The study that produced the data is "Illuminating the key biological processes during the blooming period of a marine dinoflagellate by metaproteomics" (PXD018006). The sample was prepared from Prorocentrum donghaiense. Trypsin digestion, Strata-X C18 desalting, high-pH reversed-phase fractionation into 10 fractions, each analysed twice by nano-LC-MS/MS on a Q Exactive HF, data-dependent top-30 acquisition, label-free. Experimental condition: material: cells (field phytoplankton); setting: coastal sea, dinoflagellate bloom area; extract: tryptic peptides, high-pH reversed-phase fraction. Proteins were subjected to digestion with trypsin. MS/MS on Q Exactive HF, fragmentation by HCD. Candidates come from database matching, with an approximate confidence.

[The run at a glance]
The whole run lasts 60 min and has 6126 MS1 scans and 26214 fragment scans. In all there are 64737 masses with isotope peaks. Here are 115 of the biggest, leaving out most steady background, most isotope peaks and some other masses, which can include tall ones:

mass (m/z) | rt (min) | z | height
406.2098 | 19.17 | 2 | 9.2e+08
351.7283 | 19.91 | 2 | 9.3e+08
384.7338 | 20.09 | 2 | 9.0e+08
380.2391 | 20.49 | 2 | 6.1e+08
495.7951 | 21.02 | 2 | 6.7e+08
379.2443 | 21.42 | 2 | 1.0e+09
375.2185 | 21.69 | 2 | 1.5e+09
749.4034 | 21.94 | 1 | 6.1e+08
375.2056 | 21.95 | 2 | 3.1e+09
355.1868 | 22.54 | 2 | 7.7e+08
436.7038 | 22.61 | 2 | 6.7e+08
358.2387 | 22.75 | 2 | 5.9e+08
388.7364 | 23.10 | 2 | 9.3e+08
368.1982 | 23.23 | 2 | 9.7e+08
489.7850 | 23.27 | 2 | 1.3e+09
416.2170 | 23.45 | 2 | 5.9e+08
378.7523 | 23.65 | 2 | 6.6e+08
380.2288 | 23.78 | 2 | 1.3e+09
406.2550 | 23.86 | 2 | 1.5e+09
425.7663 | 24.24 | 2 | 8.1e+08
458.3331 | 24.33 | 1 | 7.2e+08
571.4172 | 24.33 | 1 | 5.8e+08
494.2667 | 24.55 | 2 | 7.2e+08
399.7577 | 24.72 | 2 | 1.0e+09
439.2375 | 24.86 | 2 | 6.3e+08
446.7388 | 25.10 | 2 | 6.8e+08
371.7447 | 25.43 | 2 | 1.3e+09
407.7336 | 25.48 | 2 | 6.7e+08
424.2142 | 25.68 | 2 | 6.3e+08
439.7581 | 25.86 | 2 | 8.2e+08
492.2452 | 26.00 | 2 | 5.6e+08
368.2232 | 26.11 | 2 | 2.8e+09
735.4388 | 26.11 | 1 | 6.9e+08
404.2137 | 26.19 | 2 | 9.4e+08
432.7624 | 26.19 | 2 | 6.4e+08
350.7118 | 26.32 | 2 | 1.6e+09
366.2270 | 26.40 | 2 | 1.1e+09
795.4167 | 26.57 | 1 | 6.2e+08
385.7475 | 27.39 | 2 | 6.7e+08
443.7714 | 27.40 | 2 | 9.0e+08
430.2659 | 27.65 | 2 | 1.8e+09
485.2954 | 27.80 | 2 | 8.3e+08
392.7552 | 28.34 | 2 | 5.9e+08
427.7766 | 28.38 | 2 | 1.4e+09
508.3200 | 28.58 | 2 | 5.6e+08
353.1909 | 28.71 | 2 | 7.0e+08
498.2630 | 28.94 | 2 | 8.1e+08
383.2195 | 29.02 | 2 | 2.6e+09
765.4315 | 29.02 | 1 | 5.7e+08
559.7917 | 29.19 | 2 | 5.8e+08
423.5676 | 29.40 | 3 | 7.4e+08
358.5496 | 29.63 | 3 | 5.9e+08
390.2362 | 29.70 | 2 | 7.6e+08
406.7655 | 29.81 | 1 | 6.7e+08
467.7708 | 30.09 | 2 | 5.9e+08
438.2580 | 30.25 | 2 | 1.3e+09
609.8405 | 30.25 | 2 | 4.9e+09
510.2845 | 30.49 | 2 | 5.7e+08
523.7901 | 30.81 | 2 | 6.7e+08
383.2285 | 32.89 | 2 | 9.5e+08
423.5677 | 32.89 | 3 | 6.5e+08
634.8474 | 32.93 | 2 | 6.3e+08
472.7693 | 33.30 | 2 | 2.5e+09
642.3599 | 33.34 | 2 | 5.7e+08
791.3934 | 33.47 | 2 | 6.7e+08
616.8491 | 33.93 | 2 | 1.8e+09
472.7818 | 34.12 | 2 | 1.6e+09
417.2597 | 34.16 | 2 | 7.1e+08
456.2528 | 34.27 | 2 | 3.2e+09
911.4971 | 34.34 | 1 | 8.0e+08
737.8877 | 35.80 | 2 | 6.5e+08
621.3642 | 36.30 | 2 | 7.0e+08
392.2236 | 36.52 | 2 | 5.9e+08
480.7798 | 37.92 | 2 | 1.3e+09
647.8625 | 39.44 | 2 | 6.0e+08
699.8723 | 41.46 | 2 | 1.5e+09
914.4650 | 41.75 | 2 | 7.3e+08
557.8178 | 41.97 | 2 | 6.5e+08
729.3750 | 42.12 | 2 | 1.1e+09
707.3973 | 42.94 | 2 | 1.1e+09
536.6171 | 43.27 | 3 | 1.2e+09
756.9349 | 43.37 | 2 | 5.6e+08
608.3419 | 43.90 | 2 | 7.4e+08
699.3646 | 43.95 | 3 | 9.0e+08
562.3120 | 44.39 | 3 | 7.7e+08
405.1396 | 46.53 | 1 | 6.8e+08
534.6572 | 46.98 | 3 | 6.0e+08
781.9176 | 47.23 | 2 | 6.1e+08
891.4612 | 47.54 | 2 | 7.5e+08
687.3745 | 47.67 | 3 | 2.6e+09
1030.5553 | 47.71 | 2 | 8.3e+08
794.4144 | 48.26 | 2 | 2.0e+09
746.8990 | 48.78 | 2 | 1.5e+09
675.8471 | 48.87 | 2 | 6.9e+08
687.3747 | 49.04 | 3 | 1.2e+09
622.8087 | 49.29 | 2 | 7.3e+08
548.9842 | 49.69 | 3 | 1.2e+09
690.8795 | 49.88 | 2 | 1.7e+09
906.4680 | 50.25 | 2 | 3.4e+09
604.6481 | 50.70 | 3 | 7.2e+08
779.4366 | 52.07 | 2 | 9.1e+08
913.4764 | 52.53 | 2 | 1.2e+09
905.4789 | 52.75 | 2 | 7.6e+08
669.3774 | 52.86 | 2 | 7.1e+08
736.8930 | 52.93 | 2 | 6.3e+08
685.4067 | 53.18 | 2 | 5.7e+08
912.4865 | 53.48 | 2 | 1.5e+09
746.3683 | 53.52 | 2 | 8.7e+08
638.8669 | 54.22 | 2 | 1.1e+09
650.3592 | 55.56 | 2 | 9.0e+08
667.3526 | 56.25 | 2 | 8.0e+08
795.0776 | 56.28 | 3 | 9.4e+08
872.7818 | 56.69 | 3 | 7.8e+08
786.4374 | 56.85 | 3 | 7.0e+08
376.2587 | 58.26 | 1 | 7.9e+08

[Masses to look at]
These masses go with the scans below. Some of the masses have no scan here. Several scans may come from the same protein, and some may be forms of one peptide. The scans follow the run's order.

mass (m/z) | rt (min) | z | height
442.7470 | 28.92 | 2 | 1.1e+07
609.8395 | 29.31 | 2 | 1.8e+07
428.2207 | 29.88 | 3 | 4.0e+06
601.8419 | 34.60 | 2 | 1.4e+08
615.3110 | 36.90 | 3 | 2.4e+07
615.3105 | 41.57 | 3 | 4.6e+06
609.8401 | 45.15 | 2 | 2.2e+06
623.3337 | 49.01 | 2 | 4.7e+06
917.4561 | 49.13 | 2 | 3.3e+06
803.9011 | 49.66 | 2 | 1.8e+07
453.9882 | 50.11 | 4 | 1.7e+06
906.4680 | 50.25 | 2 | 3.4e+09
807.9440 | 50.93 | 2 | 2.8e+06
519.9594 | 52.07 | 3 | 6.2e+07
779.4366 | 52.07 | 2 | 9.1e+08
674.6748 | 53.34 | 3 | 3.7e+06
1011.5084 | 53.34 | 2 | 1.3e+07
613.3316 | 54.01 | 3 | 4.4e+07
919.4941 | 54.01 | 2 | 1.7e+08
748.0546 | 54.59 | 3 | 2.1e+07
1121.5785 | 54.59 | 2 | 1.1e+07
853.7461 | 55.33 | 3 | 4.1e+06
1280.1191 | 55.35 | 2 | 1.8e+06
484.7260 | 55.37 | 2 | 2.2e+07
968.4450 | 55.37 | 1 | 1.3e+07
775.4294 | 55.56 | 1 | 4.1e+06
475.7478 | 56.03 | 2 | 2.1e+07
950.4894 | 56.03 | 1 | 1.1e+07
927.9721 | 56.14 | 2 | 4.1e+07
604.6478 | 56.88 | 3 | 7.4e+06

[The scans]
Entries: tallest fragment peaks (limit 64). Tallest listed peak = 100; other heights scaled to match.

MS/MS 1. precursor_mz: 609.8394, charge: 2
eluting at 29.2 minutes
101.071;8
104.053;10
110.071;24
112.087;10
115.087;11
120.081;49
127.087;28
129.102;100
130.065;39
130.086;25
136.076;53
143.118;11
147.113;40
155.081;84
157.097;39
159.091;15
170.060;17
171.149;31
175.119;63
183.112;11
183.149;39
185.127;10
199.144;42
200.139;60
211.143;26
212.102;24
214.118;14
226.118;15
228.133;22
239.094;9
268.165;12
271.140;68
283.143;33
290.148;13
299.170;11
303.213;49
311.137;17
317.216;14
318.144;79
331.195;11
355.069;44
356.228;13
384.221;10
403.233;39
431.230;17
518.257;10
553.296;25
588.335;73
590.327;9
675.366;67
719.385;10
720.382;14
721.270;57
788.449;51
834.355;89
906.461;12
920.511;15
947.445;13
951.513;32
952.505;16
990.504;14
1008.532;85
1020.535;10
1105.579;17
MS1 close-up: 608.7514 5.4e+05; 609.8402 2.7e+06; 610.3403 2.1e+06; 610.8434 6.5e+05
Annotation: 147.113 = y1; 317.216 = y3; 588.335 = y6; 675.366 = y7; 788.449 = y8; 951.513 = y9; 1008.532 = y10; 1105.579 = y11; 553.296 = y11++; 211.143 = b2; 268.165 = b3; 431.230 = b4; 129.102 = y1-H2O; 130.086 = y1-NH3; 183.149 = a2; 403.233 = a4; 318.144 = internal PGY; 518.257 = internal PGYLS; 136.076 = Imm-Y
Candidates:
- LPGYLSP(ox)SAGLK (35%)
- LPGYLSP(ox)SAGIK (35%)
I/L variants: identical fragment masses.
From: Uncharacterized protein (PCOR1329_LOCUS16203, A0ABN9QZ43, Prorocentrum cordatum), if the peptide is right

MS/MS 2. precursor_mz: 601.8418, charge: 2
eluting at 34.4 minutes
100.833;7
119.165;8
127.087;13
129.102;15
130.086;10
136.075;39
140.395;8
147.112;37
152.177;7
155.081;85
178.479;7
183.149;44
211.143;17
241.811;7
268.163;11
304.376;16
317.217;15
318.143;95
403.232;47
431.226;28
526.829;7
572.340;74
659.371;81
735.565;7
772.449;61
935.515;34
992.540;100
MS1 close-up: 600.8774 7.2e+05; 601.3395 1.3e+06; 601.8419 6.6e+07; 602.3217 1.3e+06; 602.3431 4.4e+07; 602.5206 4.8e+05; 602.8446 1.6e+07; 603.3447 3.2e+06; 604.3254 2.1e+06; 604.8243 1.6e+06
Annotation: 147.112 = y1; 317.217 = y3; 572.340 = y6; 659.371 = y7; 772.449 = y8; 935.515 = y9; 992.540 = y10; 211.143 = b2; 268.163 = b3; 431.226 = b4; 129.102 = y1-H2O; 130.086 = y1-NH3; 183.149 = a2; 403.232 = a4; 127.087 = internal PG-CO; 155.081 = internal PG; 318.143 = internal PGY; 136.075 = Imm-Y
Candidates:
- LPGYLSPSAGLK (50%)
- LPGYLSPSAGIK (50%)
I/L variants: identical fragment masses.
From: Uncharacterized protein (PCOR1329_LOCUS16203, A0ABN9QZ43, Prorocentrum cordatum)

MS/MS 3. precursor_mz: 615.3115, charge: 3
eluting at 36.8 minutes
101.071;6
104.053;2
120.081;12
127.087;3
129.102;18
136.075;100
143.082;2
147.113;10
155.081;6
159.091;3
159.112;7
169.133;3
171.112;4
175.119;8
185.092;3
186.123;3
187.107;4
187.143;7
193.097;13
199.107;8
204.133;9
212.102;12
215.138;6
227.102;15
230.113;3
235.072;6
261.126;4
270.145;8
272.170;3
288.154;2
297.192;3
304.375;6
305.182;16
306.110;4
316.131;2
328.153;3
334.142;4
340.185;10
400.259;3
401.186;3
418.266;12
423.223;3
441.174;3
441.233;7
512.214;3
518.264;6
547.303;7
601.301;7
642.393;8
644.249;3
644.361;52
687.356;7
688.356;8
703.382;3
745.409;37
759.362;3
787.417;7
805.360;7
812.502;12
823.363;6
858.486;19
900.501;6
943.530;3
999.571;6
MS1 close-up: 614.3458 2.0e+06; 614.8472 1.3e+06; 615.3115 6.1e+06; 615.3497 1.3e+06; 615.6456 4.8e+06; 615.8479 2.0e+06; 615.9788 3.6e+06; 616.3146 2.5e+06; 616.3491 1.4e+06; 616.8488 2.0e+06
Annotation: 147.113 = y1; 204.133 = y2; 305.182 = y3; 418.266 = y4; 547.303 = y5; 644.361 = y6; 745.409 = y7; 858.486 = y8; 187.107 = b2; 334.142 = b3; 518.264 = b5; 823.363 = b8; 129.102 = y1-H2O; 186.123 = y2-H2O; 288.154 = y3-NH3; 400.259 = y4-H2O; 270.145 = b3-CH4SO; 316.131 = b3-H2O; 601.301 = b6-H2O; 805.360 = b8-H2O; 159.112 = a2; 171.112 = internal TP-CO; 187.143 = internal IT-CO; 199.107 = internal TP; 215.138 = internal IT; 227.102 = internal PE; 235.072 = internal SM(ox); 261.126 = internal M(ox)L; 306.110 = internal TM(ox)G; 340.185 = internal PEI; 441.233 = internal ITPE; 104.053 = Imm-M; 136.075 = Imm-Y
Candidates:
- VSM(ox)LATM(ox)GYITPEITGK (60%)
- VSM(ox)LATM(ox)GYITPELTGK (40%)
I/L variants: identical fragment masses.
From: Uncharacterized protein (PCOR1329_LOCUS16203, A0ABN9QZ43, Prorocentrum cordatum)

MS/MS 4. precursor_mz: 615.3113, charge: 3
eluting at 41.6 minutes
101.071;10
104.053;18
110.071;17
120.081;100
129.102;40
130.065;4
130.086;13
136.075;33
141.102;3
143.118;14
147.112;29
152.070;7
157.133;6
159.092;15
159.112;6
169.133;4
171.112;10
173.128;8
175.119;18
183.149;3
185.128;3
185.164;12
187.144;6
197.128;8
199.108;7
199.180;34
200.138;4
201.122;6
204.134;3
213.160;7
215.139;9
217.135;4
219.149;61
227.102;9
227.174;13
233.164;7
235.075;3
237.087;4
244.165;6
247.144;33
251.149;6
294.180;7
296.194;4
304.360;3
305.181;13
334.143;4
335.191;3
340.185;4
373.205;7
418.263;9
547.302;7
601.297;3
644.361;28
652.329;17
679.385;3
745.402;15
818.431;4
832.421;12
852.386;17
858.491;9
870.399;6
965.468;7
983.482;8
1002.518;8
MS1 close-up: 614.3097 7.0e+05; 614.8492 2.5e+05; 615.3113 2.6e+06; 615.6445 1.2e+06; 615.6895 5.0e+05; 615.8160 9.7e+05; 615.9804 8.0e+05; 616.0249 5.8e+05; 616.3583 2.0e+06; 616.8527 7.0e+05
Annotation: 147.112 = y1; 204.134 = y2; 305.181 = y3; 418.263 = y4; 547.302 = y5; 644.361 = y6; 745.402 = y7; 373.205 = y7++; 858.491 = y8; 334.143 = b3; 129.102 = y1-H2O; 130.086 = y1-NH3; 201.122 = y4-NH3++; 601.297 = b6-H2O; 159.112 = a2; 340.185 = internal PEI; 104.053 = Imm-M; 136.075 = Imm-Y
Candidates:
- VSM(ox)LATM(ox)GYITPEITGK (60%)
- VSM(ox)LATM(ox)GYITPELTGK (40%)
I/L variants: identical fragment masses.
From: Uncharacterized protein (PCOR1329_LOCUS16203, A0ABN9QZ43, Prorocentrum cordatum)

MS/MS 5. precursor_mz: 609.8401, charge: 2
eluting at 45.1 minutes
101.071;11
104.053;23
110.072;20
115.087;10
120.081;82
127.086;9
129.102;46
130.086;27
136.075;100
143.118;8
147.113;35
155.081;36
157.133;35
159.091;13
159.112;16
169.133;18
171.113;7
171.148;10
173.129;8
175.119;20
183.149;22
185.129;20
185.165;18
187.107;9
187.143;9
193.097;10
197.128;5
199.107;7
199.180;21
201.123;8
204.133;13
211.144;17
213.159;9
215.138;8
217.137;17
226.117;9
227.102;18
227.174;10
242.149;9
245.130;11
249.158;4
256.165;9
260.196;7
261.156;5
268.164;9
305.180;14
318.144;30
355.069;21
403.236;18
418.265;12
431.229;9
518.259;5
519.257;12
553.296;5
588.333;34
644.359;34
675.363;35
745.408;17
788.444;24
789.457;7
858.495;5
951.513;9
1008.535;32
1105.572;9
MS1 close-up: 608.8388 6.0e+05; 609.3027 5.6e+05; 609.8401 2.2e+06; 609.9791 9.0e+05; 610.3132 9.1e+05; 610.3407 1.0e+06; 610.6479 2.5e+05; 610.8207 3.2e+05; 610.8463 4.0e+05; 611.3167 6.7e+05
Annotation: 147.113 = y1; 260.196 = y2; 588.333 = y6; 675.363 = y7; 788.444 = y8; 951.513 = y9; 1008.535 = y10; 1105.572 = y11; 553.296 = y11++; 211.144 = b2; 268.164 = b3; 431.229 = b4; 129.102 = y1-H2O; 130.086 = y1-NH3; 183.149 = a2; 403.236 = a4; 242.149 = internal AGL; 318.144 = internal PGY; 518.259 = internal PGYLS; 136.075 = Imm-Y
Candidates:
- LPGYLSP(ox)SAGLK (35%)
- LPGYLSP(ox)SAGIK (35%)
I/L variants: identical fragment masses.
From: Uncharacterized protein (PCOR1329_LOCUS16203, A0ABN9QZ43, Prorocentrum cordatum), if the peptide is right

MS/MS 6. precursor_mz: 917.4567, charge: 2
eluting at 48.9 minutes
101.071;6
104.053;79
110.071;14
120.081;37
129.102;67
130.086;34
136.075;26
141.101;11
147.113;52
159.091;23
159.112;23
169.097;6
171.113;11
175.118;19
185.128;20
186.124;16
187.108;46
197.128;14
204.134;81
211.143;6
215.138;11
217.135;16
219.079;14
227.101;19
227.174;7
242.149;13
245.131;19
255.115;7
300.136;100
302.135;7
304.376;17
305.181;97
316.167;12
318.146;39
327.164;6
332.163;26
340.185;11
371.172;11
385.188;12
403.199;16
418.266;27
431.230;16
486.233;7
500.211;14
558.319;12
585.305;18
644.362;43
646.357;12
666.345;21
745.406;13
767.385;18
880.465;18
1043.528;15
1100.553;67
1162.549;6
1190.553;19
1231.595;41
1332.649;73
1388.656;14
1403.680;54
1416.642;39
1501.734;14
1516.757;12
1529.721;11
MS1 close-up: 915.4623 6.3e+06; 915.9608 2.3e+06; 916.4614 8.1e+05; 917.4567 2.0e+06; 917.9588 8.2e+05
Annotation: 147.113 = y1; 204.134 = y2; 305.181 = y3; 418.266 = y4; 666.345 = y6; 767.385 = y7; 880.465 = y8; 1043.528 = y9; 1100.553 = y10; 1231.595 = y11; 1332.649 = y12; 1403.680 = y13; 1516.757 = y14; 187.108 = b2; 318.146 = b3; 431.230 = b4; 1416.642 = b13; 1529.721 = b14; 129.102 = y1-H2O; 130.086 = y1-NH3; 186.124 = y2-H2O; 169.097 = b2-H2O; 300.136 = b3-H2O; 585.305 = b6-H2O; 159.112 = a2; 1388.656 = a13; 1501.734 = a14; 185.128 = internal LA; 197.128 = internal IT-H2O; 215.138 = internal IT; 217.135 = internal ML-CO; 219.079 = internal SM; 245.131 = internal ML; 316.167 = internal MLA; 332.163 = internal SML; 403.199 = internal SMLA; 104.053 = Imm-M; 136.075 = Imm-Y
Candidates:
- VSMLATMGYITPEITGK plus a sodium ion in place of a proton (+21.982 Da), site not determined (45%)
- VSMLATMGYITPELTGK plus a sodium ion in place of a proton (+21.982 Da), site not determined (45%)
I/L variants: identical fragment masses.
From: Uncharacterized protein (PCOR1329_LOCUS16203, A0ABN9QZ43, Prorocentrum cordatum)

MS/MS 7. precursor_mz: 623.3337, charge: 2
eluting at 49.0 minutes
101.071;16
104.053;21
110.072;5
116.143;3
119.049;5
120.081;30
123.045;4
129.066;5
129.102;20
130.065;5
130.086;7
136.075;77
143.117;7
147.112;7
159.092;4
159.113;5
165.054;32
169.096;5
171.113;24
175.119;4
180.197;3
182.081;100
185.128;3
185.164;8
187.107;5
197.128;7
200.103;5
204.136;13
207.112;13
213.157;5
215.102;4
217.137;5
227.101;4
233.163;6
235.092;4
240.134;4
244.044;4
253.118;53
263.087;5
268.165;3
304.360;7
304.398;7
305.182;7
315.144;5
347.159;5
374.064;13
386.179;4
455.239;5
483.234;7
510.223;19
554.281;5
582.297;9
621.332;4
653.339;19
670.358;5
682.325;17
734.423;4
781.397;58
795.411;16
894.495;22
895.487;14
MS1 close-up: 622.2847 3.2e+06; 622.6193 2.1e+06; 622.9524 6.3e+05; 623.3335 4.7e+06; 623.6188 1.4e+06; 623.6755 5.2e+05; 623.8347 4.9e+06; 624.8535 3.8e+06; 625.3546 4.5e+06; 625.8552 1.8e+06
Annotation: 182.081 = y1; 253.118 = y2; 197.128 = b2; 268.165 = b3; 582.297 = b6; 653.339 = b7; 781.397 = b8; 129.066 = internal AG; 143.117 = internal VA-CO; 169.096 = internal PA; 171.113 = internal VA; 185.164 = internal IV-CO; 200.103 = internal AQ; 213.157 = internal IV; 240.134 = internal PAA; 315.144 = internal AGW; 386.179 = internal WAQ; 483.234 = internal PAAGW; 101.071 = Imm-Q; 136.075 = Imm-Y; 159.092 = Imm-W
Candidates:
- VPAAGWAQIVAY (99%)
From: Uncharacterized protein (PCOR1329_LOCUS16203, A0ABN9QZ43, Prorocentrum cordatum)

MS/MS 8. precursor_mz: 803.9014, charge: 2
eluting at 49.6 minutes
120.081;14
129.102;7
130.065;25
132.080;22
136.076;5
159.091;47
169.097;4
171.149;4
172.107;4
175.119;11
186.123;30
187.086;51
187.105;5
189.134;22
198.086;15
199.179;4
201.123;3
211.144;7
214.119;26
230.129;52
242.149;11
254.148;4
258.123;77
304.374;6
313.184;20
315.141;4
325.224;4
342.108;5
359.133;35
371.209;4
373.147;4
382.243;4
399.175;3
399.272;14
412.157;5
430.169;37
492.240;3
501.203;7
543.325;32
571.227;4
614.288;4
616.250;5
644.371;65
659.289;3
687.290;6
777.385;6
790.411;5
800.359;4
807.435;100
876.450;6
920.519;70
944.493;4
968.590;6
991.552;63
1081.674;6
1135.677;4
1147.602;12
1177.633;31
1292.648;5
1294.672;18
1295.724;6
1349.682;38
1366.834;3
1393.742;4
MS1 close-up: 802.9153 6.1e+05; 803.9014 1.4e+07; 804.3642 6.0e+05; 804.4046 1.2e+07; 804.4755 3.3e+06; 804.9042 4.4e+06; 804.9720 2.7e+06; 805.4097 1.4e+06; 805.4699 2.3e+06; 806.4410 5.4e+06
Annotation: 175.119 = y1; 543.325 = y5; 644.371 = y6; 807.435 = y7; 920.519 = y8; 991.552 = y9; 1177.633 = y10; 1292.648 = y11; 1349.682 = y12; 258.123 = b2; 315.141 = b3; 430.169 = b4; 616.250 = b5; 687.290 = b6; 790.411 = y7-NH3; 412.157 = b4-H2O; 230.129 = a2; 659.289 = a6; 211.144 = internal PL; 359.133 = internal WGD; 371.209 = internal WAL; 373.147 = internal DWA; 136.076 = Imm-Y; 159.091 = Imm-W
Candidates:
- AWGDWALYTASPLR (99%)
From: a variant or close relative of Uncharacterized protein (PCOR1329_LOCUS16203, A0ABN9QZ43, Prorocentrum cordatum)

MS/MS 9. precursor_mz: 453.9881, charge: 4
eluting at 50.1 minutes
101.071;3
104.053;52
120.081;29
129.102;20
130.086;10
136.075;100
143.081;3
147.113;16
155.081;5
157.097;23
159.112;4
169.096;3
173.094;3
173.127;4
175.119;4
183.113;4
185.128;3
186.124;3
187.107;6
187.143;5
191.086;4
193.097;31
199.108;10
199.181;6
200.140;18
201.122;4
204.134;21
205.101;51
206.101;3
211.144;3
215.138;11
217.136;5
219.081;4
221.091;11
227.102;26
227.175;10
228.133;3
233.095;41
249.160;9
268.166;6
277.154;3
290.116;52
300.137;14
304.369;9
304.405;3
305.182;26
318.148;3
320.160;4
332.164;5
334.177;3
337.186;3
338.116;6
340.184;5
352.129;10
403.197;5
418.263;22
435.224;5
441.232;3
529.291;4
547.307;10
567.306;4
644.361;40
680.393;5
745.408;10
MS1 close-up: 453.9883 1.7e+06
Annotation: 147.113 = y1; 204.134 = y2; 305.182 = y3; 418.263 = y4; 547.307 = y5; 644.361 = y6; 745.408 = y7; 187.107 = b2; 318.148 = b3; 129.102 = y1-H2O; 130.086 = y1-NH3; 186.124 = y2-H2O; 201.122 = y4-NH3++; 529.291 = y5-H2O; 169.096 = b2-H2O; 300.137 = b3-H2O; 159.112 = a2; 155.081 = internal AT-H2O; 173.094 = internal AT; 185.128 = internal LA; 187.143 = internal IT-CO; 191.086 = internal SM-CO; 193.097 = internal GY-CO; 199.108 = internal TP; 205.101 = internal TM-CO; 215.138 = internal IT; 219.081 = internal SM; 221.091 = internal GY; 227.102 = internal PE; 233.095 = internal TM; 249.160 = internal YI-CO; 277.154 = internal YI; 290.116 = internal TMG; 332.164 = internal SML; 334.177 = internal GYI; 340.184 = internal PEI; 435.224 = internal GYIT; 441.232 = internal ITPE; 104.053 = Imm-M; 136.075 = Imm-Y
Candidates:
- VSMLATMGYITPEITGK at M+1 (50%)
- VSMLATMGYITPELTGK at M+1 (50%)
I/L variants: identical fragment masses.
From: Uncharacterized protein (PCOR1329_LOCUS16203, A0ABN9QZ43, Prorocentrum cordatum)

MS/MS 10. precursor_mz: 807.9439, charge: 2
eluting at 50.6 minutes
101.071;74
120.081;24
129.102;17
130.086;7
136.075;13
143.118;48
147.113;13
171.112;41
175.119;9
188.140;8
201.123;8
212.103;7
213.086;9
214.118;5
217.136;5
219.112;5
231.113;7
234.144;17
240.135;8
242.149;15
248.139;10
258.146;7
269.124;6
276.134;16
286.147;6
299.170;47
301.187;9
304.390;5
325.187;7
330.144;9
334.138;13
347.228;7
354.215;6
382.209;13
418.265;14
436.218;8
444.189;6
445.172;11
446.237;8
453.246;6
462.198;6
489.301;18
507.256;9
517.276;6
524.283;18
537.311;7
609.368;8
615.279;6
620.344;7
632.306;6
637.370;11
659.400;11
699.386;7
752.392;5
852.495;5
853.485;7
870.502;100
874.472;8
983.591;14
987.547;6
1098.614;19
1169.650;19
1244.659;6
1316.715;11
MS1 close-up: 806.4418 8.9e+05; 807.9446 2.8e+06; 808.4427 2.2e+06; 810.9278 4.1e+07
Annotation: 147.113 = y1; 234.144 = y2; 347.228 = y3; 418.265 = y4; 489.301 = y5; 870.502 = y9; 983.591 = y10; 1098.614 = y11; 1169.650 = y12; 1316.715 = y13; 171.112 = b2; 299.170 = b3; 446.237 = b4; 517.276 = b5; 632.306 = b6; 129.102 = y1-H2O; 130.086 = y1-NH3; 852.495 = y9-H2O; 615.279 = b6-NH3; 143.118 = a2; 201.123 = internal LS; 212.103 = internal PN; 219.112 = internal FA; 242.149 = internal LQ; 248.139 = internal QF-CO; 269.124 = internal PNG; 276.134 = internal QF; 325.187 = internal IPN; 334.138 = internal FAD; 382.209 = internal IPNG; 453.246 = internal PNGLA; 462.198 = internal QFAD; 524.283 = internal PNGLAA; 101.071 = Imm-Q; 120.081 = Imm-F
Candidates:
- GLQFADIPNGLAALSK (98%)
From: a variant or close relative of Uncharacterized protein (PCOR1329_LOCUS16203, A0ABN9QZ43, Prorocentrum cordatum)

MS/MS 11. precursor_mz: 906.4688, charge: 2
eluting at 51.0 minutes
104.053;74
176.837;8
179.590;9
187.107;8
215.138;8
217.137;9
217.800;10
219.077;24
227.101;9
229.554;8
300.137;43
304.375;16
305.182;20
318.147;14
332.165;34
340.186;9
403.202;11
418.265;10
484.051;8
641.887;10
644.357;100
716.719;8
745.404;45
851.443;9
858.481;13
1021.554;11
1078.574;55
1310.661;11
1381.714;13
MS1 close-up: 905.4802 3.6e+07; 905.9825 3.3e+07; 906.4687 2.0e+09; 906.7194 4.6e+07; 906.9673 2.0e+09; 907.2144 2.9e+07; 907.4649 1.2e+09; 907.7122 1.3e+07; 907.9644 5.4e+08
Annotation: 305.182 = y3; 418.265 = y4; 644.357 = y6; 745.404 = y7; 858.481 = y8; 1021.554 = y9; 1078.574 = y10; 1310.661 = y12; 187.107 = b2; 318.147 = b3; 300.137 = b3-H2O; 215.138 = internal IT; 219.077 = internal SM; 227.101 = internal PE; 332.165 = internal SML; 340.186 = internal PEI; 403.202 = internal SMLA; 104.053 = Imm-M
Candidates:
- VSMLATMGYITPEITGK (60%)
- VSMLATMGYITPELTGK (40%)
I/L variants: identical fragment masses.
From: Uncharacterized protein (PCOR1329_LOCUS16203, A0ABN9QZ43, Prorocentrum cordatum)

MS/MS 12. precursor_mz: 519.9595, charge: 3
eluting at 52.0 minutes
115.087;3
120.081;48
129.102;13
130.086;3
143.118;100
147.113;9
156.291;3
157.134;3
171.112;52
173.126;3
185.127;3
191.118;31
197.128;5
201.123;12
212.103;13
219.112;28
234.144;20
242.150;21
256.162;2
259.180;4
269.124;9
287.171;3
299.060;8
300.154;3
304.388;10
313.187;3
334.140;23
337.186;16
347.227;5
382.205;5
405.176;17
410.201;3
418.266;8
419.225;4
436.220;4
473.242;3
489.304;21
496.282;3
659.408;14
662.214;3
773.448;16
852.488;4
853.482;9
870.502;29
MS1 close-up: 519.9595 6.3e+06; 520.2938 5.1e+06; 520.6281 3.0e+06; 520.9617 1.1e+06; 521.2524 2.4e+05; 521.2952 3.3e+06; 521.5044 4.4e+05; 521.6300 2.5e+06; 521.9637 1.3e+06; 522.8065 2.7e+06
Relative to scan 10, the neutral mass is about 57.02 Da lighter. Shared peaks include scan 10's y1, y2, y3, y4, y5 and y9. Shifted by that mass: scan 10's b3 to 242.150 (b2 here).
Annotation: 147.113 = y1; 234.144 = y2; 347.227 = y3; 418.266 = y4; 489.304 = y5; 659.408 = y7; 773.448 = y8; 870.502 = y9; 242.150 = b2; 129.102 = y1-H2O; 130.086 = y1-NH3; 201.123 = y4-NH3++; 852.488 = y9-H2O; 853.482 = y9-NH3; 269.124 = internal PNG; 300.154 = internal ADI; 313.187 = internal GLAA; 334.140 = internal FAD; 382.205 = internal IPNG; 120.081 = Imm-F
Candidates:
- LQFADIPNGLAALSK (99%)
From: a variant or close relative of Uncharacterized protein (PCOR1329_LOCUS16203, A0ABN9QZ43, Prorocentrum cordatum)

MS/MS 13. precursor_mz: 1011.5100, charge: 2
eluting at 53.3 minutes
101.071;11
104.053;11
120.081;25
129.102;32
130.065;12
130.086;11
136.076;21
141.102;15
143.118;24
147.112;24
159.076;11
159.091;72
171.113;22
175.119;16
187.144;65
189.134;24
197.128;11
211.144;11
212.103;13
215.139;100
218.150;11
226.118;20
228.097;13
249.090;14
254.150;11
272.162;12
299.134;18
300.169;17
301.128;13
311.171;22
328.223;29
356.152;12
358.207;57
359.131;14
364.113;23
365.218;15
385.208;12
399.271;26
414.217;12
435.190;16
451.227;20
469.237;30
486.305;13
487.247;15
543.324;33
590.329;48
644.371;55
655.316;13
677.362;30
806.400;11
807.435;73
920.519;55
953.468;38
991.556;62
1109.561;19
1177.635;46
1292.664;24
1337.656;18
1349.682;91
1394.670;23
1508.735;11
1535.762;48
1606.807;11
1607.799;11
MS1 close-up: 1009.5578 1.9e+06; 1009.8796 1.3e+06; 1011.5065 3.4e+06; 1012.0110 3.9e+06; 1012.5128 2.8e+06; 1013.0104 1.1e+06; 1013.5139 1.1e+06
Compared with scan 8, the neutral mass is about 415.22 Da heavier. Recurring here: scan 8's y5, y6, y7, y8, y9, y10, y11 and y12.
Annotation: 175.119 = y1; 543.324 = y5; 644.371 = y6; 807.435 = y7; 920.519 = y8; 991.556 = y9; 1177.635 = y10; 1292.664 = y11; 1349.682 = y12; 1535.762 = y13; 1606.807 = y14; 171.113 = b2; 272.162 = b3; 487.247 = b6; 254.150 = b3-H2O; 311.171 = b4-H2O; 469.237 = b6-H2O; 655.316 = b7-H2O; 143.118 = a2; 159.076 = internal TG; 187.144 = internal LT-CO; 197.128 = internal LT-H2O; 211.144 = internal PL; 215.139 = internal LT; 136.076 = Imm-Y; 159.091 = Imm-W; 1607.799 = y14 isotope
Candidates:
- GLTGSAWGDWALYTASPLR (99%)
From: a variant or close relative of Uncharacterized protein (PCOR1329_LOCUS16203, A0ABN9QZ43, Prorocentrum cordatum)

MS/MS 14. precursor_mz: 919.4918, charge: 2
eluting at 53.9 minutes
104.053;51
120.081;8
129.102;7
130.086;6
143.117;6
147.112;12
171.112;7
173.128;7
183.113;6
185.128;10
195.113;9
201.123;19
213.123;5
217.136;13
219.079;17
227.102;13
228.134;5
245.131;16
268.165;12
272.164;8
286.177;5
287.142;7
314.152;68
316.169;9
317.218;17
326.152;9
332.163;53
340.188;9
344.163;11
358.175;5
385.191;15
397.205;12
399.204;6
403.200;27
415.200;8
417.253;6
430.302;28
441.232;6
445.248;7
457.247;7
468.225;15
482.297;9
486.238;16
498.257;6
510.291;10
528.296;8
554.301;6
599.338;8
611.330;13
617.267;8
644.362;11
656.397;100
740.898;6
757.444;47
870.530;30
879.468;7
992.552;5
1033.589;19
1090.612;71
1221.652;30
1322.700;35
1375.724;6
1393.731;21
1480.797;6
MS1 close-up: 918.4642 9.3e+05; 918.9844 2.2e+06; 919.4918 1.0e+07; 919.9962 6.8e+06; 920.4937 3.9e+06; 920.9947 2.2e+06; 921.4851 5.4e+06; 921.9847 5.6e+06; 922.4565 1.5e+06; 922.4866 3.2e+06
Annotation: no assignments
Candidates: no peptide assigned

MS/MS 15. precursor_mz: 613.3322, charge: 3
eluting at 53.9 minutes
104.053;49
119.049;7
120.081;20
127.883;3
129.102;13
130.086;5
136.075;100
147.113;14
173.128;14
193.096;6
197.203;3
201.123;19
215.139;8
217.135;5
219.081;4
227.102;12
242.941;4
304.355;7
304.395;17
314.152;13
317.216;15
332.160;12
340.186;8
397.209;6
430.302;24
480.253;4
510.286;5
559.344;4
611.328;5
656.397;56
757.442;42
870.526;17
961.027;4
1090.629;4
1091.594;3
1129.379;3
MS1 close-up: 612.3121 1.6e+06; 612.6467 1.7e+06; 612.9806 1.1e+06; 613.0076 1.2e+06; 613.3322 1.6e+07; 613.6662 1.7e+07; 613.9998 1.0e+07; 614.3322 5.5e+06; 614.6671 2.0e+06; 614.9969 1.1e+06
Annotation: no assignments
Candidates: not identified

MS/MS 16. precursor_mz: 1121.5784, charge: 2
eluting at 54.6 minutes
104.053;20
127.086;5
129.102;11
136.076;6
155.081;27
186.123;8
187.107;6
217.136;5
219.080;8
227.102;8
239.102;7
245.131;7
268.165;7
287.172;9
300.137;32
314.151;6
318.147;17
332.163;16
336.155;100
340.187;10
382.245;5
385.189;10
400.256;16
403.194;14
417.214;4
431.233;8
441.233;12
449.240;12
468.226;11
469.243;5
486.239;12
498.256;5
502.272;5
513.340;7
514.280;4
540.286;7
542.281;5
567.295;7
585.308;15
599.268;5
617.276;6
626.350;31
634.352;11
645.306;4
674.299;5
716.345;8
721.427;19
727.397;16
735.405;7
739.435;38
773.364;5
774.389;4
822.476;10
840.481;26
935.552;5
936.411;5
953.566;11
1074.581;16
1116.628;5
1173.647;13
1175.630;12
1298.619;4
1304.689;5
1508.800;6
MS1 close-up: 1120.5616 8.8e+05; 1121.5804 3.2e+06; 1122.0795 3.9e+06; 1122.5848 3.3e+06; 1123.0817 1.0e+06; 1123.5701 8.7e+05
Annotation: 239.102 = y2; 336.155 = y3; 449.240 = y4; 634.352 = y6; 735.405 = y7; 1074.581 = y10; 1175.630 = y11; 1508.800 = y14; 187.107 = b2; 318.147 = b3; 431.233 = b4; 502.272 = b5; 300.137 = b3-H2O; 585.308 = b6-H2O; 716.345 = b7-H2O; 773.364 = b8-H2O; 268.165 = internal LPG; 287.172 = internal TGK; 314.151 = internal SML-H2O; 332.163 = internal SML; 340.187 = internal PEI; 400.256 = internal ITGK; 417.214 = internal MLAT; 441.233 = internal ITPE; 498.256 = internal PEITG; 626.350 = internal PEITGK; 104.053 = Imm-M; 136.076 = Imm-Y
Candidates:
- VSMLATMGYITPEITGKLPGY (50%)
- VSMLATMGYITPELTGKLPGY (50%)
I/L variants: identical fragment masses.
From: Uncharacterized protein (PCOR1329_LOCUS16203, A0ABN9QZ43, Prorocentrum cordatum)

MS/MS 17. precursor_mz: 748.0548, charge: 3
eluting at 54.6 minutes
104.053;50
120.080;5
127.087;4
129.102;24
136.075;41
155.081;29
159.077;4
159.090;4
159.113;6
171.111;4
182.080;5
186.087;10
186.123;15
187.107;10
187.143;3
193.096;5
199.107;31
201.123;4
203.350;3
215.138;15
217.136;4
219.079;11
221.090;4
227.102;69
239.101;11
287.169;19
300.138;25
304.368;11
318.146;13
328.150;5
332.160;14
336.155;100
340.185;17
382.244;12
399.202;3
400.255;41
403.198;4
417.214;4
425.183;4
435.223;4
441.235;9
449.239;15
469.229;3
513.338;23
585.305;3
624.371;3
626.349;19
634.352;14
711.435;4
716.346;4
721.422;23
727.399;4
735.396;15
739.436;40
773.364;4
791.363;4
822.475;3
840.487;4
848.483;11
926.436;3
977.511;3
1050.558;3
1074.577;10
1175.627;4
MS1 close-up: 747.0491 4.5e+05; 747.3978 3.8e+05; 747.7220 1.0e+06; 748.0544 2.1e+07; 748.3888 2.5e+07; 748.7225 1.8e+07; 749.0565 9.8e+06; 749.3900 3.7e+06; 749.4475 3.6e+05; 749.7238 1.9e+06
Annotation: 182.080 = y1; 239.101 = y2; 336.155 = y3; 449.239 = y4; 634.352 = y6; 735.396 = y7; 848.483 = y8; 1074.577 = y10; 1175.627 = y11; 187.107 = b2; 318.146 = b3; 221.090 = y2-H2O; 300.138 = b3-H2O; 585.305 = b6-H2O; 716.346 = b7-H2O; 773.364 = b8-H2O; 159.113 = a2; 287.169 = internal TGK; 328.150 = internal TPE; 332.160 = internal SML; 340.185 = internal PEI; 400.255 = internal ITGK; 403.198 = internal SMLA; 417.214 = internal MLAT; 435.223 = internal GYIT; 441.235 = internal ITPE; 626.349 = internal PEITGK; 104.053 = Imm-M; 136.075 = Imm-Y
Candidates:
- VSMLATMGYITPEITGKLPGY (50%)
- VSMLATMGYITPELTGKLPGY (50%)
I/L variants: identical fragment masses.
From: Uncharacterized protein (PCOR1329_LOCUS16203, A0ABN9QZ43, Prorocentrum cordatum)

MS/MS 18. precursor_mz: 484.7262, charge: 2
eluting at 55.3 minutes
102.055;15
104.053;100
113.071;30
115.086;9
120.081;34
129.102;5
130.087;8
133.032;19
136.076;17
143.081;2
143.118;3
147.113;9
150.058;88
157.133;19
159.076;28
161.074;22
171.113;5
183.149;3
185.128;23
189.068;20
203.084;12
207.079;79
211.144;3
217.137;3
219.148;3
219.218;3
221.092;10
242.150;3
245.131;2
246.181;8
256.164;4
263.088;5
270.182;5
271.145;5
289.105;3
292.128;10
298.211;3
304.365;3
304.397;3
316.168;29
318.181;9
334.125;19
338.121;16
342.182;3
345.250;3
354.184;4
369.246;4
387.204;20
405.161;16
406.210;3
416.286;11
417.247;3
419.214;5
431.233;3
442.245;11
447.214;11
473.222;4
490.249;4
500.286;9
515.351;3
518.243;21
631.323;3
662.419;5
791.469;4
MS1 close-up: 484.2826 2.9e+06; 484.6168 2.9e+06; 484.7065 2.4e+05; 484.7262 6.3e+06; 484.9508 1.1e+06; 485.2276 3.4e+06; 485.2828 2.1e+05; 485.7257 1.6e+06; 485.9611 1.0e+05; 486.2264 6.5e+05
Annotation: 150.058 = y1; 207.079 = y2; 338.121 = y3; 185.128 = b2; 316.168 = b3; 447.214 = b4; 518.243 = b5; 631.323 = b6; 189.068 = y2-H2O; 157.133 = a2; 419.214 = a4; 490.249 = a5; 203.084 = internal AM; 217.137 = internal IM-CO; 245.131 = internal IM; 263.088 = internal MM; 334.125 = internal AMM; 405.161 = internal AMMA; 104.053 = Imm-M
Candidates:
- LAMMAIMGM (99%)
From: a variant or close relative of Uncharacterized protein (PCOR1329_LOCUS16203, A0ABN9QZ43, Prorocentrum cordatum)

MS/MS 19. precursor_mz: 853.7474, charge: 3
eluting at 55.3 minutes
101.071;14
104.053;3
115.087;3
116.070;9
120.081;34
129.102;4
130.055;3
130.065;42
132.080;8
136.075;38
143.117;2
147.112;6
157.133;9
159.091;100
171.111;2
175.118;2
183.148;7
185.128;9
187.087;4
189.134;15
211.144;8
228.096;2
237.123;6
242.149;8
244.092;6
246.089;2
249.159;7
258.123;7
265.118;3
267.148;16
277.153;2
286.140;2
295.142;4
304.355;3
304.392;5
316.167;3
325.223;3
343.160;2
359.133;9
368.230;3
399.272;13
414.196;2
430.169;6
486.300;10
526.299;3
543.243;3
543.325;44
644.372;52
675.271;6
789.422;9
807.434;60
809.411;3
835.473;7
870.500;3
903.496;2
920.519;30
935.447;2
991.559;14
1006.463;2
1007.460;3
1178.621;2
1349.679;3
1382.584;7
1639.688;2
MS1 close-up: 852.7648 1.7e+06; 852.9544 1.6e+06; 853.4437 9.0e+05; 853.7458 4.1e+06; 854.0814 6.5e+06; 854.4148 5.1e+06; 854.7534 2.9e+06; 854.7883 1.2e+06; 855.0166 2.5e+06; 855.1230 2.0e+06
Annotation: 189.134 = y1; 399.272 = y3; 486.300 = y4; 543.325 = y5; 644.372 = y6; 807.434 = y7; 920.519 = y8; 991.559 = y9; 1349.679 = y12; 295.142 = b2; 1382.584 = b13; 1639.688 = b15; 526.299 = y5-NH3; 789.422 = y7-H2O; 903.496 = y8-NH3; 1006.463 = b10-H2O; 1007.460 = b10-NH3; 267.148 = a2; 143.117 = internal GL-CO; 157.133 = internal AL-CO; 171.111 = internal GL; 183.148 = internal PL-CO; 185.128 = internal AL; 211.144 = internal PL; 237.123 = internal YT-CO; 244.092 = internal QD; 249.159 = internal LY-CO; 258.123 = internal AW; 265.118 = internal YT; 277.153 = internal LY; 286.140 = internal DGL; 343.160 = internal TGSP; 359.133 = internal WGD; 414.196 = internal QDGL; 430.169 = internal AWGD; 101.071 = Imm-Q; 120.081 = Imm-F; 136.075 = Imm-Y; 159.091 = Imm-W
Candidates:
- FFQDGLTGSAWGDWALYTGSPLR(me) (90%)
From: Uncharacterized protein (PCOR1329_LOCUS16203, A0ABN9QZ43, Prorocentrum cordatum)

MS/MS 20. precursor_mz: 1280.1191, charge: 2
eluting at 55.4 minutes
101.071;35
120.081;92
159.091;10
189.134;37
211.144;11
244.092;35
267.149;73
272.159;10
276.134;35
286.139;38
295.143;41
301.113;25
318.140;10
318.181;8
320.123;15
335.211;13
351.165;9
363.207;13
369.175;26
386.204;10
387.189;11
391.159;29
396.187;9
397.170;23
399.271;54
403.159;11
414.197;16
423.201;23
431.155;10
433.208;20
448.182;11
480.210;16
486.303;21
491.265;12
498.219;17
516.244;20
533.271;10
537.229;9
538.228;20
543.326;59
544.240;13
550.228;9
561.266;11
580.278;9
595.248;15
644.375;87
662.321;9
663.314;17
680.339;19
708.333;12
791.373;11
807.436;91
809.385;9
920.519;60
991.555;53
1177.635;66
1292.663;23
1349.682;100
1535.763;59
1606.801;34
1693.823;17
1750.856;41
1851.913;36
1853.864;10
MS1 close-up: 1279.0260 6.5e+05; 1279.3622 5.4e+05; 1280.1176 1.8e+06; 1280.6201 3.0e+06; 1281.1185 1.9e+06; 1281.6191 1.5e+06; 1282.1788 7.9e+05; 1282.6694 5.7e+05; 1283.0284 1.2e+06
The same neutral mass as scan 19, in a different charge state and at about the same time. Recurring here: that scan's y3, y4, y5, y6, y7, y8, y9 and y12.
Annotation: 189.134 = y1; 399.271 = y3; 486.303 = y4; 543.326 = y5; 644.375 = y6; 807.436 = y7; 920.519 = y8; 991.555 = y9; 1177.635 = y10; 1292.663 = y11; 1349.682 = y12; 1535.763 = y13; 1606.801 = y14; 1693.823 = y15; 1750.856 = y16; 1851.913 = y17; 295.143 = b2; 423.201 = b3; 538.228 = b4; 595.248 = b5; 708.333 = b6; 809.385 = b7; 791.373 = b7-H2O; 267.149 = a2; 680.339 = a6; 211.144 = internal PL; 244.092 = internal QD; 272.159 = internal GLT; 276.134 = internal FQ; 286.139 = internal DGL; 301.113 = internal QDG; 387.189 = internal DGLT; 391.159 = internal FQD; 414.197 = internal QDGL; 448.182 = internal FQDG; 101.071 = Imm-Q; 120.081 = Imm-F; 159.091 = Imm-W
Candidates:
- FFQDGLTGSAWGDWALYTGSPLR(me) (90%)
From: Uncharacterized protein (PCOR1329_LOCUS16203, A0ABN9QZ43, Prorocentrum cordatum)

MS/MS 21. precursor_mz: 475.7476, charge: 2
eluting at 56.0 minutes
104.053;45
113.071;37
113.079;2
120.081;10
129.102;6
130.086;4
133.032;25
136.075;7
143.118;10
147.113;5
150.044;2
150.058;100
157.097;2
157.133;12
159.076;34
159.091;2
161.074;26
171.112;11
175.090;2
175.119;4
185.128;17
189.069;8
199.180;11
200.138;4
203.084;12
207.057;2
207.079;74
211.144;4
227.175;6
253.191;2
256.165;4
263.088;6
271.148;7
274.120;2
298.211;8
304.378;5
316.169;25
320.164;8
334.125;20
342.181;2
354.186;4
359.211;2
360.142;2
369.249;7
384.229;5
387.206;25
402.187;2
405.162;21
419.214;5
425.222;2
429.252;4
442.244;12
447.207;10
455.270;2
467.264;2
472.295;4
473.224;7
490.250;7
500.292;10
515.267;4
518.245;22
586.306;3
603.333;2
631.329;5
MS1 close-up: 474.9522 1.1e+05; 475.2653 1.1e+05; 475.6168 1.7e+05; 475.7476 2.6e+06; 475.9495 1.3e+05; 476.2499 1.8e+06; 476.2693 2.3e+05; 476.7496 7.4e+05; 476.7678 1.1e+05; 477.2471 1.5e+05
Annotation: 150.058 = y1; 207.079 = y2; 320.164 = y3; 185.128 = b2; 316.169 = b3; 447.207 = b4; 518.245 = b5; 631.329 = b6; 189.069 = y2-H2O; 157.133 = a2; 419.214 = a4; 490.250 = a5; 603.333 = a6; 143.118 = internal IG-CO; 171.112 = internal IG; 175.090 = internal AM-CO; 199.180 = internal II-CO; 203.084 = internal AM; 227.175 = internal II; 263.088 = internal MM; 298.211 = internal AII; 334.125 = internal AMM; 405.162 = internal AMMA; 429.252 = internal MAII; 104.053 = Imm-M
Candidates:
- LAMMAIIGM (99%)
From: Uncharacterized protein (PCOR1329_LOCUS16203, A0ABN9QZ43, Prorocentrum cordatum)

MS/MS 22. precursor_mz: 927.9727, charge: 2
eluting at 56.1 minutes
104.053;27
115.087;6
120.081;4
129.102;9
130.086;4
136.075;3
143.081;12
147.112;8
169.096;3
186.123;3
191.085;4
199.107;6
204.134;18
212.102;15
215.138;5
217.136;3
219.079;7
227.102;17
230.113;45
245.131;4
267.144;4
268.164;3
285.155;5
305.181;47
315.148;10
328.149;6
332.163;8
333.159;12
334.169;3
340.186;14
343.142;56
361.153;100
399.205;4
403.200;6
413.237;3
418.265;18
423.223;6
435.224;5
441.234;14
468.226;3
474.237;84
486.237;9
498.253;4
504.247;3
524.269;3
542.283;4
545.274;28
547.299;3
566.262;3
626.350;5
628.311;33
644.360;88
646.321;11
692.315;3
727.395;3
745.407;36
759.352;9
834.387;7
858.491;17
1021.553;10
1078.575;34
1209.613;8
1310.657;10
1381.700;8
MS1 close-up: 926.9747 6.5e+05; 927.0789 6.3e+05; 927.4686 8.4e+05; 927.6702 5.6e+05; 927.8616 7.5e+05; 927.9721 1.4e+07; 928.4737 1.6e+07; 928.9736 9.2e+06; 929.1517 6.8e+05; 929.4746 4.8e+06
Annotation: 147.112 = y1; 204.134 = y2; 305.181 = y3; 418.265 = y4; 644.360 = y6; 745.407 = y7; 858.491 = y8; 1021.553 = y9; 1078.575 = y10; 1209.613 = y11; 1310.657 = y12; 1381.700 = y13; 143.081 = b1; 230.113 = b2; 361.153 = b3; 474.237 = b4; 545.274 = b5; 646.321 = b6; 834.387 = b8; 129.102 = y1-H2O; 130.086 = y1-NH3; 186.123 = y2-H2O; 626.350 = y6-H2O; 727.395 = y7-H2O; 212.102 = b2-H2O; 343.142 = b3-H2O; 628.311 = b6-H2O; 759.352 = b7-H2O; 115.087 = a1; 333.159 = a3; 191.085 = internal SM-CO; 199.107 = internal TP; 215.138 = internal IT; 217.136 = internal ML-CO; 219.079 = internal SM; 227.102 = internal PE; 245.131 = internal ML; 328.149 = internal TPE; 332.163 = internal SML; 340.186 = internal PEI; 403.200 = internal SMLA; 435.224 = internal GYIT; 441.234 = internal ITPE; 498.253 = internal PEITG; 104.053 = Imm-M; 136.075 = Imm-Y
Candidates:
- (carb)-VSMLATMGYITPEITGK (45%)
- (carb)-VSMLATMGYITPELTGK (45%)
I/L variants: identical fragment masses.
From: Uncharacterized protein (PCOR1329_LOCUS16203, A0ABN9QZ43, Prorocentrum cordatum)

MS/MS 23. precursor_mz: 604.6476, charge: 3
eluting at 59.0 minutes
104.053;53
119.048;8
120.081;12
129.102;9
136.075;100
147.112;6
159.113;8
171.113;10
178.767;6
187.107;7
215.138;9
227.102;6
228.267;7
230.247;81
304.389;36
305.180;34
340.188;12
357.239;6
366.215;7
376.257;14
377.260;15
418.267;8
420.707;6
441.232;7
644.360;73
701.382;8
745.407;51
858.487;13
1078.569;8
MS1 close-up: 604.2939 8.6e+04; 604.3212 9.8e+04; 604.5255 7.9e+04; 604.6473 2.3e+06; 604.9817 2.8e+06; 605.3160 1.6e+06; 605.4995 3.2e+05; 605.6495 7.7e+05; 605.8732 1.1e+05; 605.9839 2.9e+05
Annotation: 147.112 = y1; 305.180 = y3; 418.267 = y4; 644.360 = y6; 745.407 = y7; 858.487 = y8; 1078.569 = y10; 187.107 = b2; 129.102 = y1-H2O; 159.113 = a2; 215.138 = internal IT; 227.102 = internal PE; 441.232 = internal ITPE; 104.053 = Imm-M; 136.075 = Imm-Y
Candidates:
- VSMLATMGYITPEITGK (60%)
- VSMLATMGYITPELTGK (40%)
I/L variants: identical fragment masses.
From: Uncharacterized protein (PCOR1329_LOCUS16203, A0ABN9QZ43, Prorocentrum cordatum)

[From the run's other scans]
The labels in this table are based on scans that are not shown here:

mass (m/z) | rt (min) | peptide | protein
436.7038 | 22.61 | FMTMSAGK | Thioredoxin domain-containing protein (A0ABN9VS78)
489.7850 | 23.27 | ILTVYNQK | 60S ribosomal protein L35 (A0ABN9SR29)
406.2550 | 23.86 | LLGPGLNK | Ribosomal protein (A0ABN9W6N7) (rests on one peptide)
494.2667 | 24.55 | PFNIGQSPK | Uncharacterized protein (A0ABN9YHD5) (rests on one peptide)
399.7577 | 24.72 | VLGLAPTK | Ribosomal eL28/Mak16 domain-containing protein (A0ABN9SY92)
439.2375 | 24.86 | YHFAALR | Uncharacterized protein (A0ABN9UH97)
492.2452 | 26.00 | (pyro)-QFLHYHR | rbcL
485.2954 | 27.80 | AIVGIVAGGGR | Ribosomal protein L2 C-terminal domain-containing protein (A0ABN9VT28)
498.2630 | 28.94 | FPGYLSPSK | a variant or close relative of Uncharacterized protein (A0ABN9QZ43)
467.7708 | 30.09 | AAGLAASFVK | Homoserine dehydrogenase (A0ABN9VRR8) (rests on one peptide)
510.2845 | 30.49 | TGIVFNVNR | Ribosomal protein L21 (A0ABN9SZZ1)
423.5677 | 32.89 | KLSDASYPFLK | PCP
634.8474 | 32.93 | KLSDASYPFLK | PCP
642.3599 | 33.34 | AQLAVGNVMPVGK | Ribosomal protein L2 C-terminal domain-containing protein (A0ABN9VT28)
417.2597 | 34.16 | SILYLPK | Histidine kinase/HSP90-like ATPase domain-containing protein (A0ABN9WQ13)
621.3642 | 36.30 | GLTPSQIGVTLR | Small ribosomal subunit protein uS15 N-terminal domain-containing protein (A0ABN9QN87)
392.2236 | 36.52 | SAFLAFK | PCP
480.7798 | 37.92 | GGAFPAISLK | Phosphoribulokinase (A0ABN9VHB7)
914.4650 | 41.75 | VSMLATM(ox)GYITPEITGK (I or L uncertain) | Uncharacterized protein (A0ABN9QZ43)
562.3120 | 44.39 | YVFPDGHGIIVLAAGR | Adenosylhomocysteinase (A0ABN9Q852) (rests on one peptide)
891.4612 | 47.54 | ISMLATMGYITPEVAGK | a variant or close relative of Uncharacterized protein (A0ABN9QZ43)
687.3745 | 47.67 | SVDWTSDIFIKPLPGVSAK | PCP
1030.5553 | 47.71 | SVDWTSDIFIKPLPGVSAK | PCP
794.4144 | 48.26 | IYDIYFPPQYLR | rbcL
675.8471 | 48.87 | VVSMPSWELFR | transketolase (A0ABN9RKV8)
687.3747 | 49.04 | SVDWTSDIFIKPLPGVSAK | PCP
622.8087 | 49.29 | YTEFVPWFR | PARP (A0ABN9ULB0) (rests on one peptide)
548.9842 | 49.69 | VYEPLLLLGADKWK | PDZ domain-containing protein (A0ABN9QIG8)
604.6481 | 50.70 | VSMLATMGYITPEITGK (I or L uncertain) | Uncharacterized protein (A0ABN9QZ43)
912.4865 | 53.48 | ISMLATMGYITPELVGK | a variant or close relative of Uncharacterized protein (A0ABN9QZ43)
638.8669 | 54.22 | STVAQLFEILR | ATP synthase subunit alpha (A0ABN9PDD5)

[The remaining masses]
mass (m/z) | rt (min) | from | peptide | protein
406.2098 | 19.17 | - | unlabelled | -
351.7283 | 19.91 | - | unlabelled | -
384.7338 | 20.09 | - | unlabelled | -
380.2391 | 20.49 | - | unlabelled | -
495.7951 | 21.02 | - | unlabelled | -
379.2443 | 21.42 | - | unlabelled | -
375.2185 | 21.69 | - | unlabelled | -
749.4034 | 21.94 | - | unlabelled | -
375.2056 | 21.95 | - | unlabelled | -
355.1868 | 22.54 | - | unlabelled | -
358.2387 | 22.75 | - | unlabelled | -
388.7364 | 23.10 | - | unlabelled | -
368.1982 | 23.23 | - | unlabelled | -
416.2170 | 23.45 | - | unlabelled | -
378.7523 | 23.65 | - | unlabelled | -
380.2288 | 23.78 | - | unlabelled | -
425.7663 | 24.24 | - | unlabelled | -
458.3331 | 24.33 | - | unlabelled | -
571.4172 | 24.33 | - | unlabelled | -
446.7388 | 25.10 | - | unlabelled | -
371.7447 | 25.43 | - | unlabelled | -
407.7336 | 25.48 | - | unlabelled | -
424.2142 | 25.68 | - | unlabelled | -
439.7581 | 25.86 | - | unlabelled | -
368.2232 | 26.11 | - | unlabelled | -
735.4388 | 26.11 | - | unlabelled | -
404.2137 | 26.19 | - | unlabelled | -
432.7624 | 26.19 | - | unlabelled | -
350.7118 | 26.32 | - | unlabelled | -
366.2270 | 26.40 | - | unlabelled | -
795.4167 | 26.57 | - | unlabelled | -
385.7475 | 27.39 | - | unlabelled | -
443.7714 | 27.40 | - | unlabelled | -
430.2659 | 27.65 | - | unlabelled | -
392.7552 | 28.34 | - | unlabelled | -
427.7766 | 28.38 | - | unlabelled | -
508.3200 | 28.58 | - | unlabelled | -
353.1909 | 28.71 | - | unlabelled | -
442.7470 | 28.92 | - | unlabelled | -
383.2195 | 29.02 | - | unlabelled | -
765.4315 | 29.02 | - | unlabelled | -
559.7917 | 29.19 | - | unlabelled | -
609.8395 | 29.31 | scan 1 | LPGYLSP(ox)SAGLK (only a guess) | Uncharacterized protein (A0ABN9QZ43), if the peptide is right
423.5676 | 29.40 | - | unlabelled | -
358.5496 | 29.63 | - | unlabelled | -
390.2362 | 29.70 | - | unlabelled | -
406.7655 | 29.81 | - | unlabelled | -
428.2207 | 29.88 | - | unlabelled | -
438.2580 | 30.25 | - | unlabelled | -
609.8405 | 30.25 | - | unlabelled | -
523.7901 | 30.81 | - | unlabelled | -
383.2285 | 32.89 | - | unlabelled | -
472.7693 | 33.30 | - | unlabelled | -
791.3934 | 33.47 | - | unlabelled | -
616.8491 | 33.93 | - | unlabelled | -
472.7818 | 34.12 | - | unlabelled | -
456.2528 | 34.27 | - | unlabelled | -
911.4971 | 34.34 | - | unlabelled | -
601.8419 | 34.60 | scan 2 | LPGYLSPSAGLK (I or L uncertain) | Uncharacterized protein (A0ABN9QZ43)
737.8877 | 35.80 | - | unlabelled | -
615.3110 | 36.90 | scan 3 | VSM(ox)LATM(ox)GYITPEITGK (I or L uncertain) | Uncharacterized protein (A0ABN9QZ43)
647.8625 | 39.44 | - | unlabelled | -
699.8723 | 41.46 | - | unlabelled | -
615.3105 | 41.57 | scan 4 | VSM(ox)LATM(ox)GYITPEITGK (I or L uncertain) | Uncharacterized protein (A0ABN9QZ43)
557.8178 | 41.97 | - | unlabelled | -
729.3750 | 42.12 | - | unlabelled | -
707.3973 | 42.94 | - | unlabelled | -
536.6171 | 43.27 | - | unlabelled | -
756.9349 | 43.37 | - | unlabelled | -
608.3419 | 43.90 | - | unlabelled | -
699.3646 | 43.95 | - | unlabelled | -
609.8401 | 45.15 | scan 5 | LPGYLSP(ox)SAGLK (only a guess) | Uncharacterized protein (A0ABN9QZ43), if the peptide is right
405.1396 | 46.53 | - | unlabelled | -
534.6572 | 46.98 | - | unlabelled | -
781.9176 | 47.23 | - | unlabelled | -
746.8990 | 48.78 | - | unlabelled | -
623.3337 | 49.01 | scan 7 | VPAAGWAQIVAY | Uncharacterized protein (A0ABN9QZ43)
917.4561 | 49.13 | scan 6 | VSMLATMGYITPEITGK, carrying a sodium ion in place of a proton (+21.982 Da) at an undetermined site (I or L uncertain) | Uncharacterized protein (A0ABN9QZ43)
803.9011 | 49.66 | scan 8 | AWGDWALYTASPLR | a variant or close relative of Uncharacterized protein (A0ABN9QZ43)
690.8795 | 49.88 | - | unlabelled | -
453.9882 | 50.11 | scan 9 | VSMLATMGYITPEITGK at M+1 (I or L uncertain) | Uncharacterized protein (A0ABN9QZ43)
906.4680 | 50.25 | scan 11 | VSMLATMGYITPEITGK (I or L uncertain) | Uncharacterized protein (A0ABN9QZ43)
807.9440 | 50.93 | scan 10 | GLQFADIPNGLAALSK | a variant or close relative of Uncharacterized protein (A0ABN9QZ43)
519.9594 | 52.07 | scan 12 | LQFADIPNGLAALSK | a variant or close relative of Uncharacterized protein (A0ABN9QZ43)
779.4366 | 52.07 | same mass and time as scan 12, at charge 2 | LQFADIPNGLAALSK | a variant or close relative of Uncharacterized protein (A0ABN9QZ43)
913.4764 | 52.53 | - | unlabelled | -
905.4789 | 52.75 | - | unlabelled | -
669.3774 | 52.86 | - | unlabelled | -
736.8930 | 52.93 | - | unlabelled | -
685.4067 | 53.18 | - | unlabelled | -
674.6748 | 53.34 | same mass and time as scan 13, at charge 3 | GLTGSAWGDWALYTASPLR | a variant or close relative of Uncharacterized protein (A0ABN9QZ43)
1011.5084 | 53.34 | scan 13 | GLTGSAWGDWALYTASPLR | a variant or close relative of Uncharacterized protein (A0ABN9QZ43)
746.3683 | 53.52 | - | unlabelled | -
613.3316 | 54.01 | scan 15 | unlabelled | -
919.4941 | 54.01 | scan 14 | unlabelled | -
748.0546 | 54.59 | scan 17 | VSMLATMGYITPEITGKLPGY (I or L uncertain) | Uncharacterized protein (A0ABN9QZ43)
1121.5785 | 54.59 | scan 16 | VSMLATMGYITPEITGKLPGY (I or L uncertain) | Uncharacterized protein (A0ABN9QZ43)
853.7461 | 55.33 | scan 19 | FFQDGLTGSAWGDWALYTGSPLR(me) | Uncharacterized protein (A0ABN9QZ43)
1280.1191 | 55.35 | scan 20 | FFQDGLTGSAWGDWALYTGSPLR(me) | Uncharacterized protein (A0ABN9QZ43)
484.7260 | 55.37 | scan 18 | LAMMAIMGM | a variant or close relative of Uncharacterized protein (A0ABN9QZ43)
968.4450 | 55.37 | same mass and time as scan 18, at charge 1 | LAMMAIMGM | a variant or close relative of Uncharacterized protein (A0ABN9QZ43)
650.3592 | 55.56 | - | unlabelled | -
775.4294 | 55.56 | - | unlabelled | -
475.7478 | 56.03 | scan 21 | LAMMAIIGM | Uncharacterized protein (A0ABN9QZ43)
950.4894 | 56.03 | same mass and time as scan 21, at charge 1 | LAMMAIIGM | Uncharacterized protein (A0ABN9QZ43)
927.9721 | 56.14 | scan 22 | (carb)-VSMLATMGYITPEITGK (I or L uncertain) | Uncharacterized protein (A0ABN9QZ43)
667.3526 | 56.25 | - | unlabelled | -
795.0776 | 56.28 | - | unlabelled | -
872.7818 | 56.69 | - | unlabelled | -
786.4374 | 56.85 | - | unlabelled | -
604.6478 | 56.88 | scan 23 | VSMLATMGYITPEITGK (I or L uncertain) | Uncharacterized protein (A0ABN9QZ43)
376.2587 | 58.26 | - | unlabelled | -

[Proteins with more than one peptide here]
- Scans 2, 3, 4, 6, 7, 8, 9, 10, 11, 12, 13, 16, 17, 18, 19, 20, 21, 22 and 23: 11 peptides of Uncharacterized protein (PCOR1329_LOCUS16203, A0ABN9QZ43, Prorocentrum cordatum) or of its close relatives. Scans 1 and 5 may belong here too.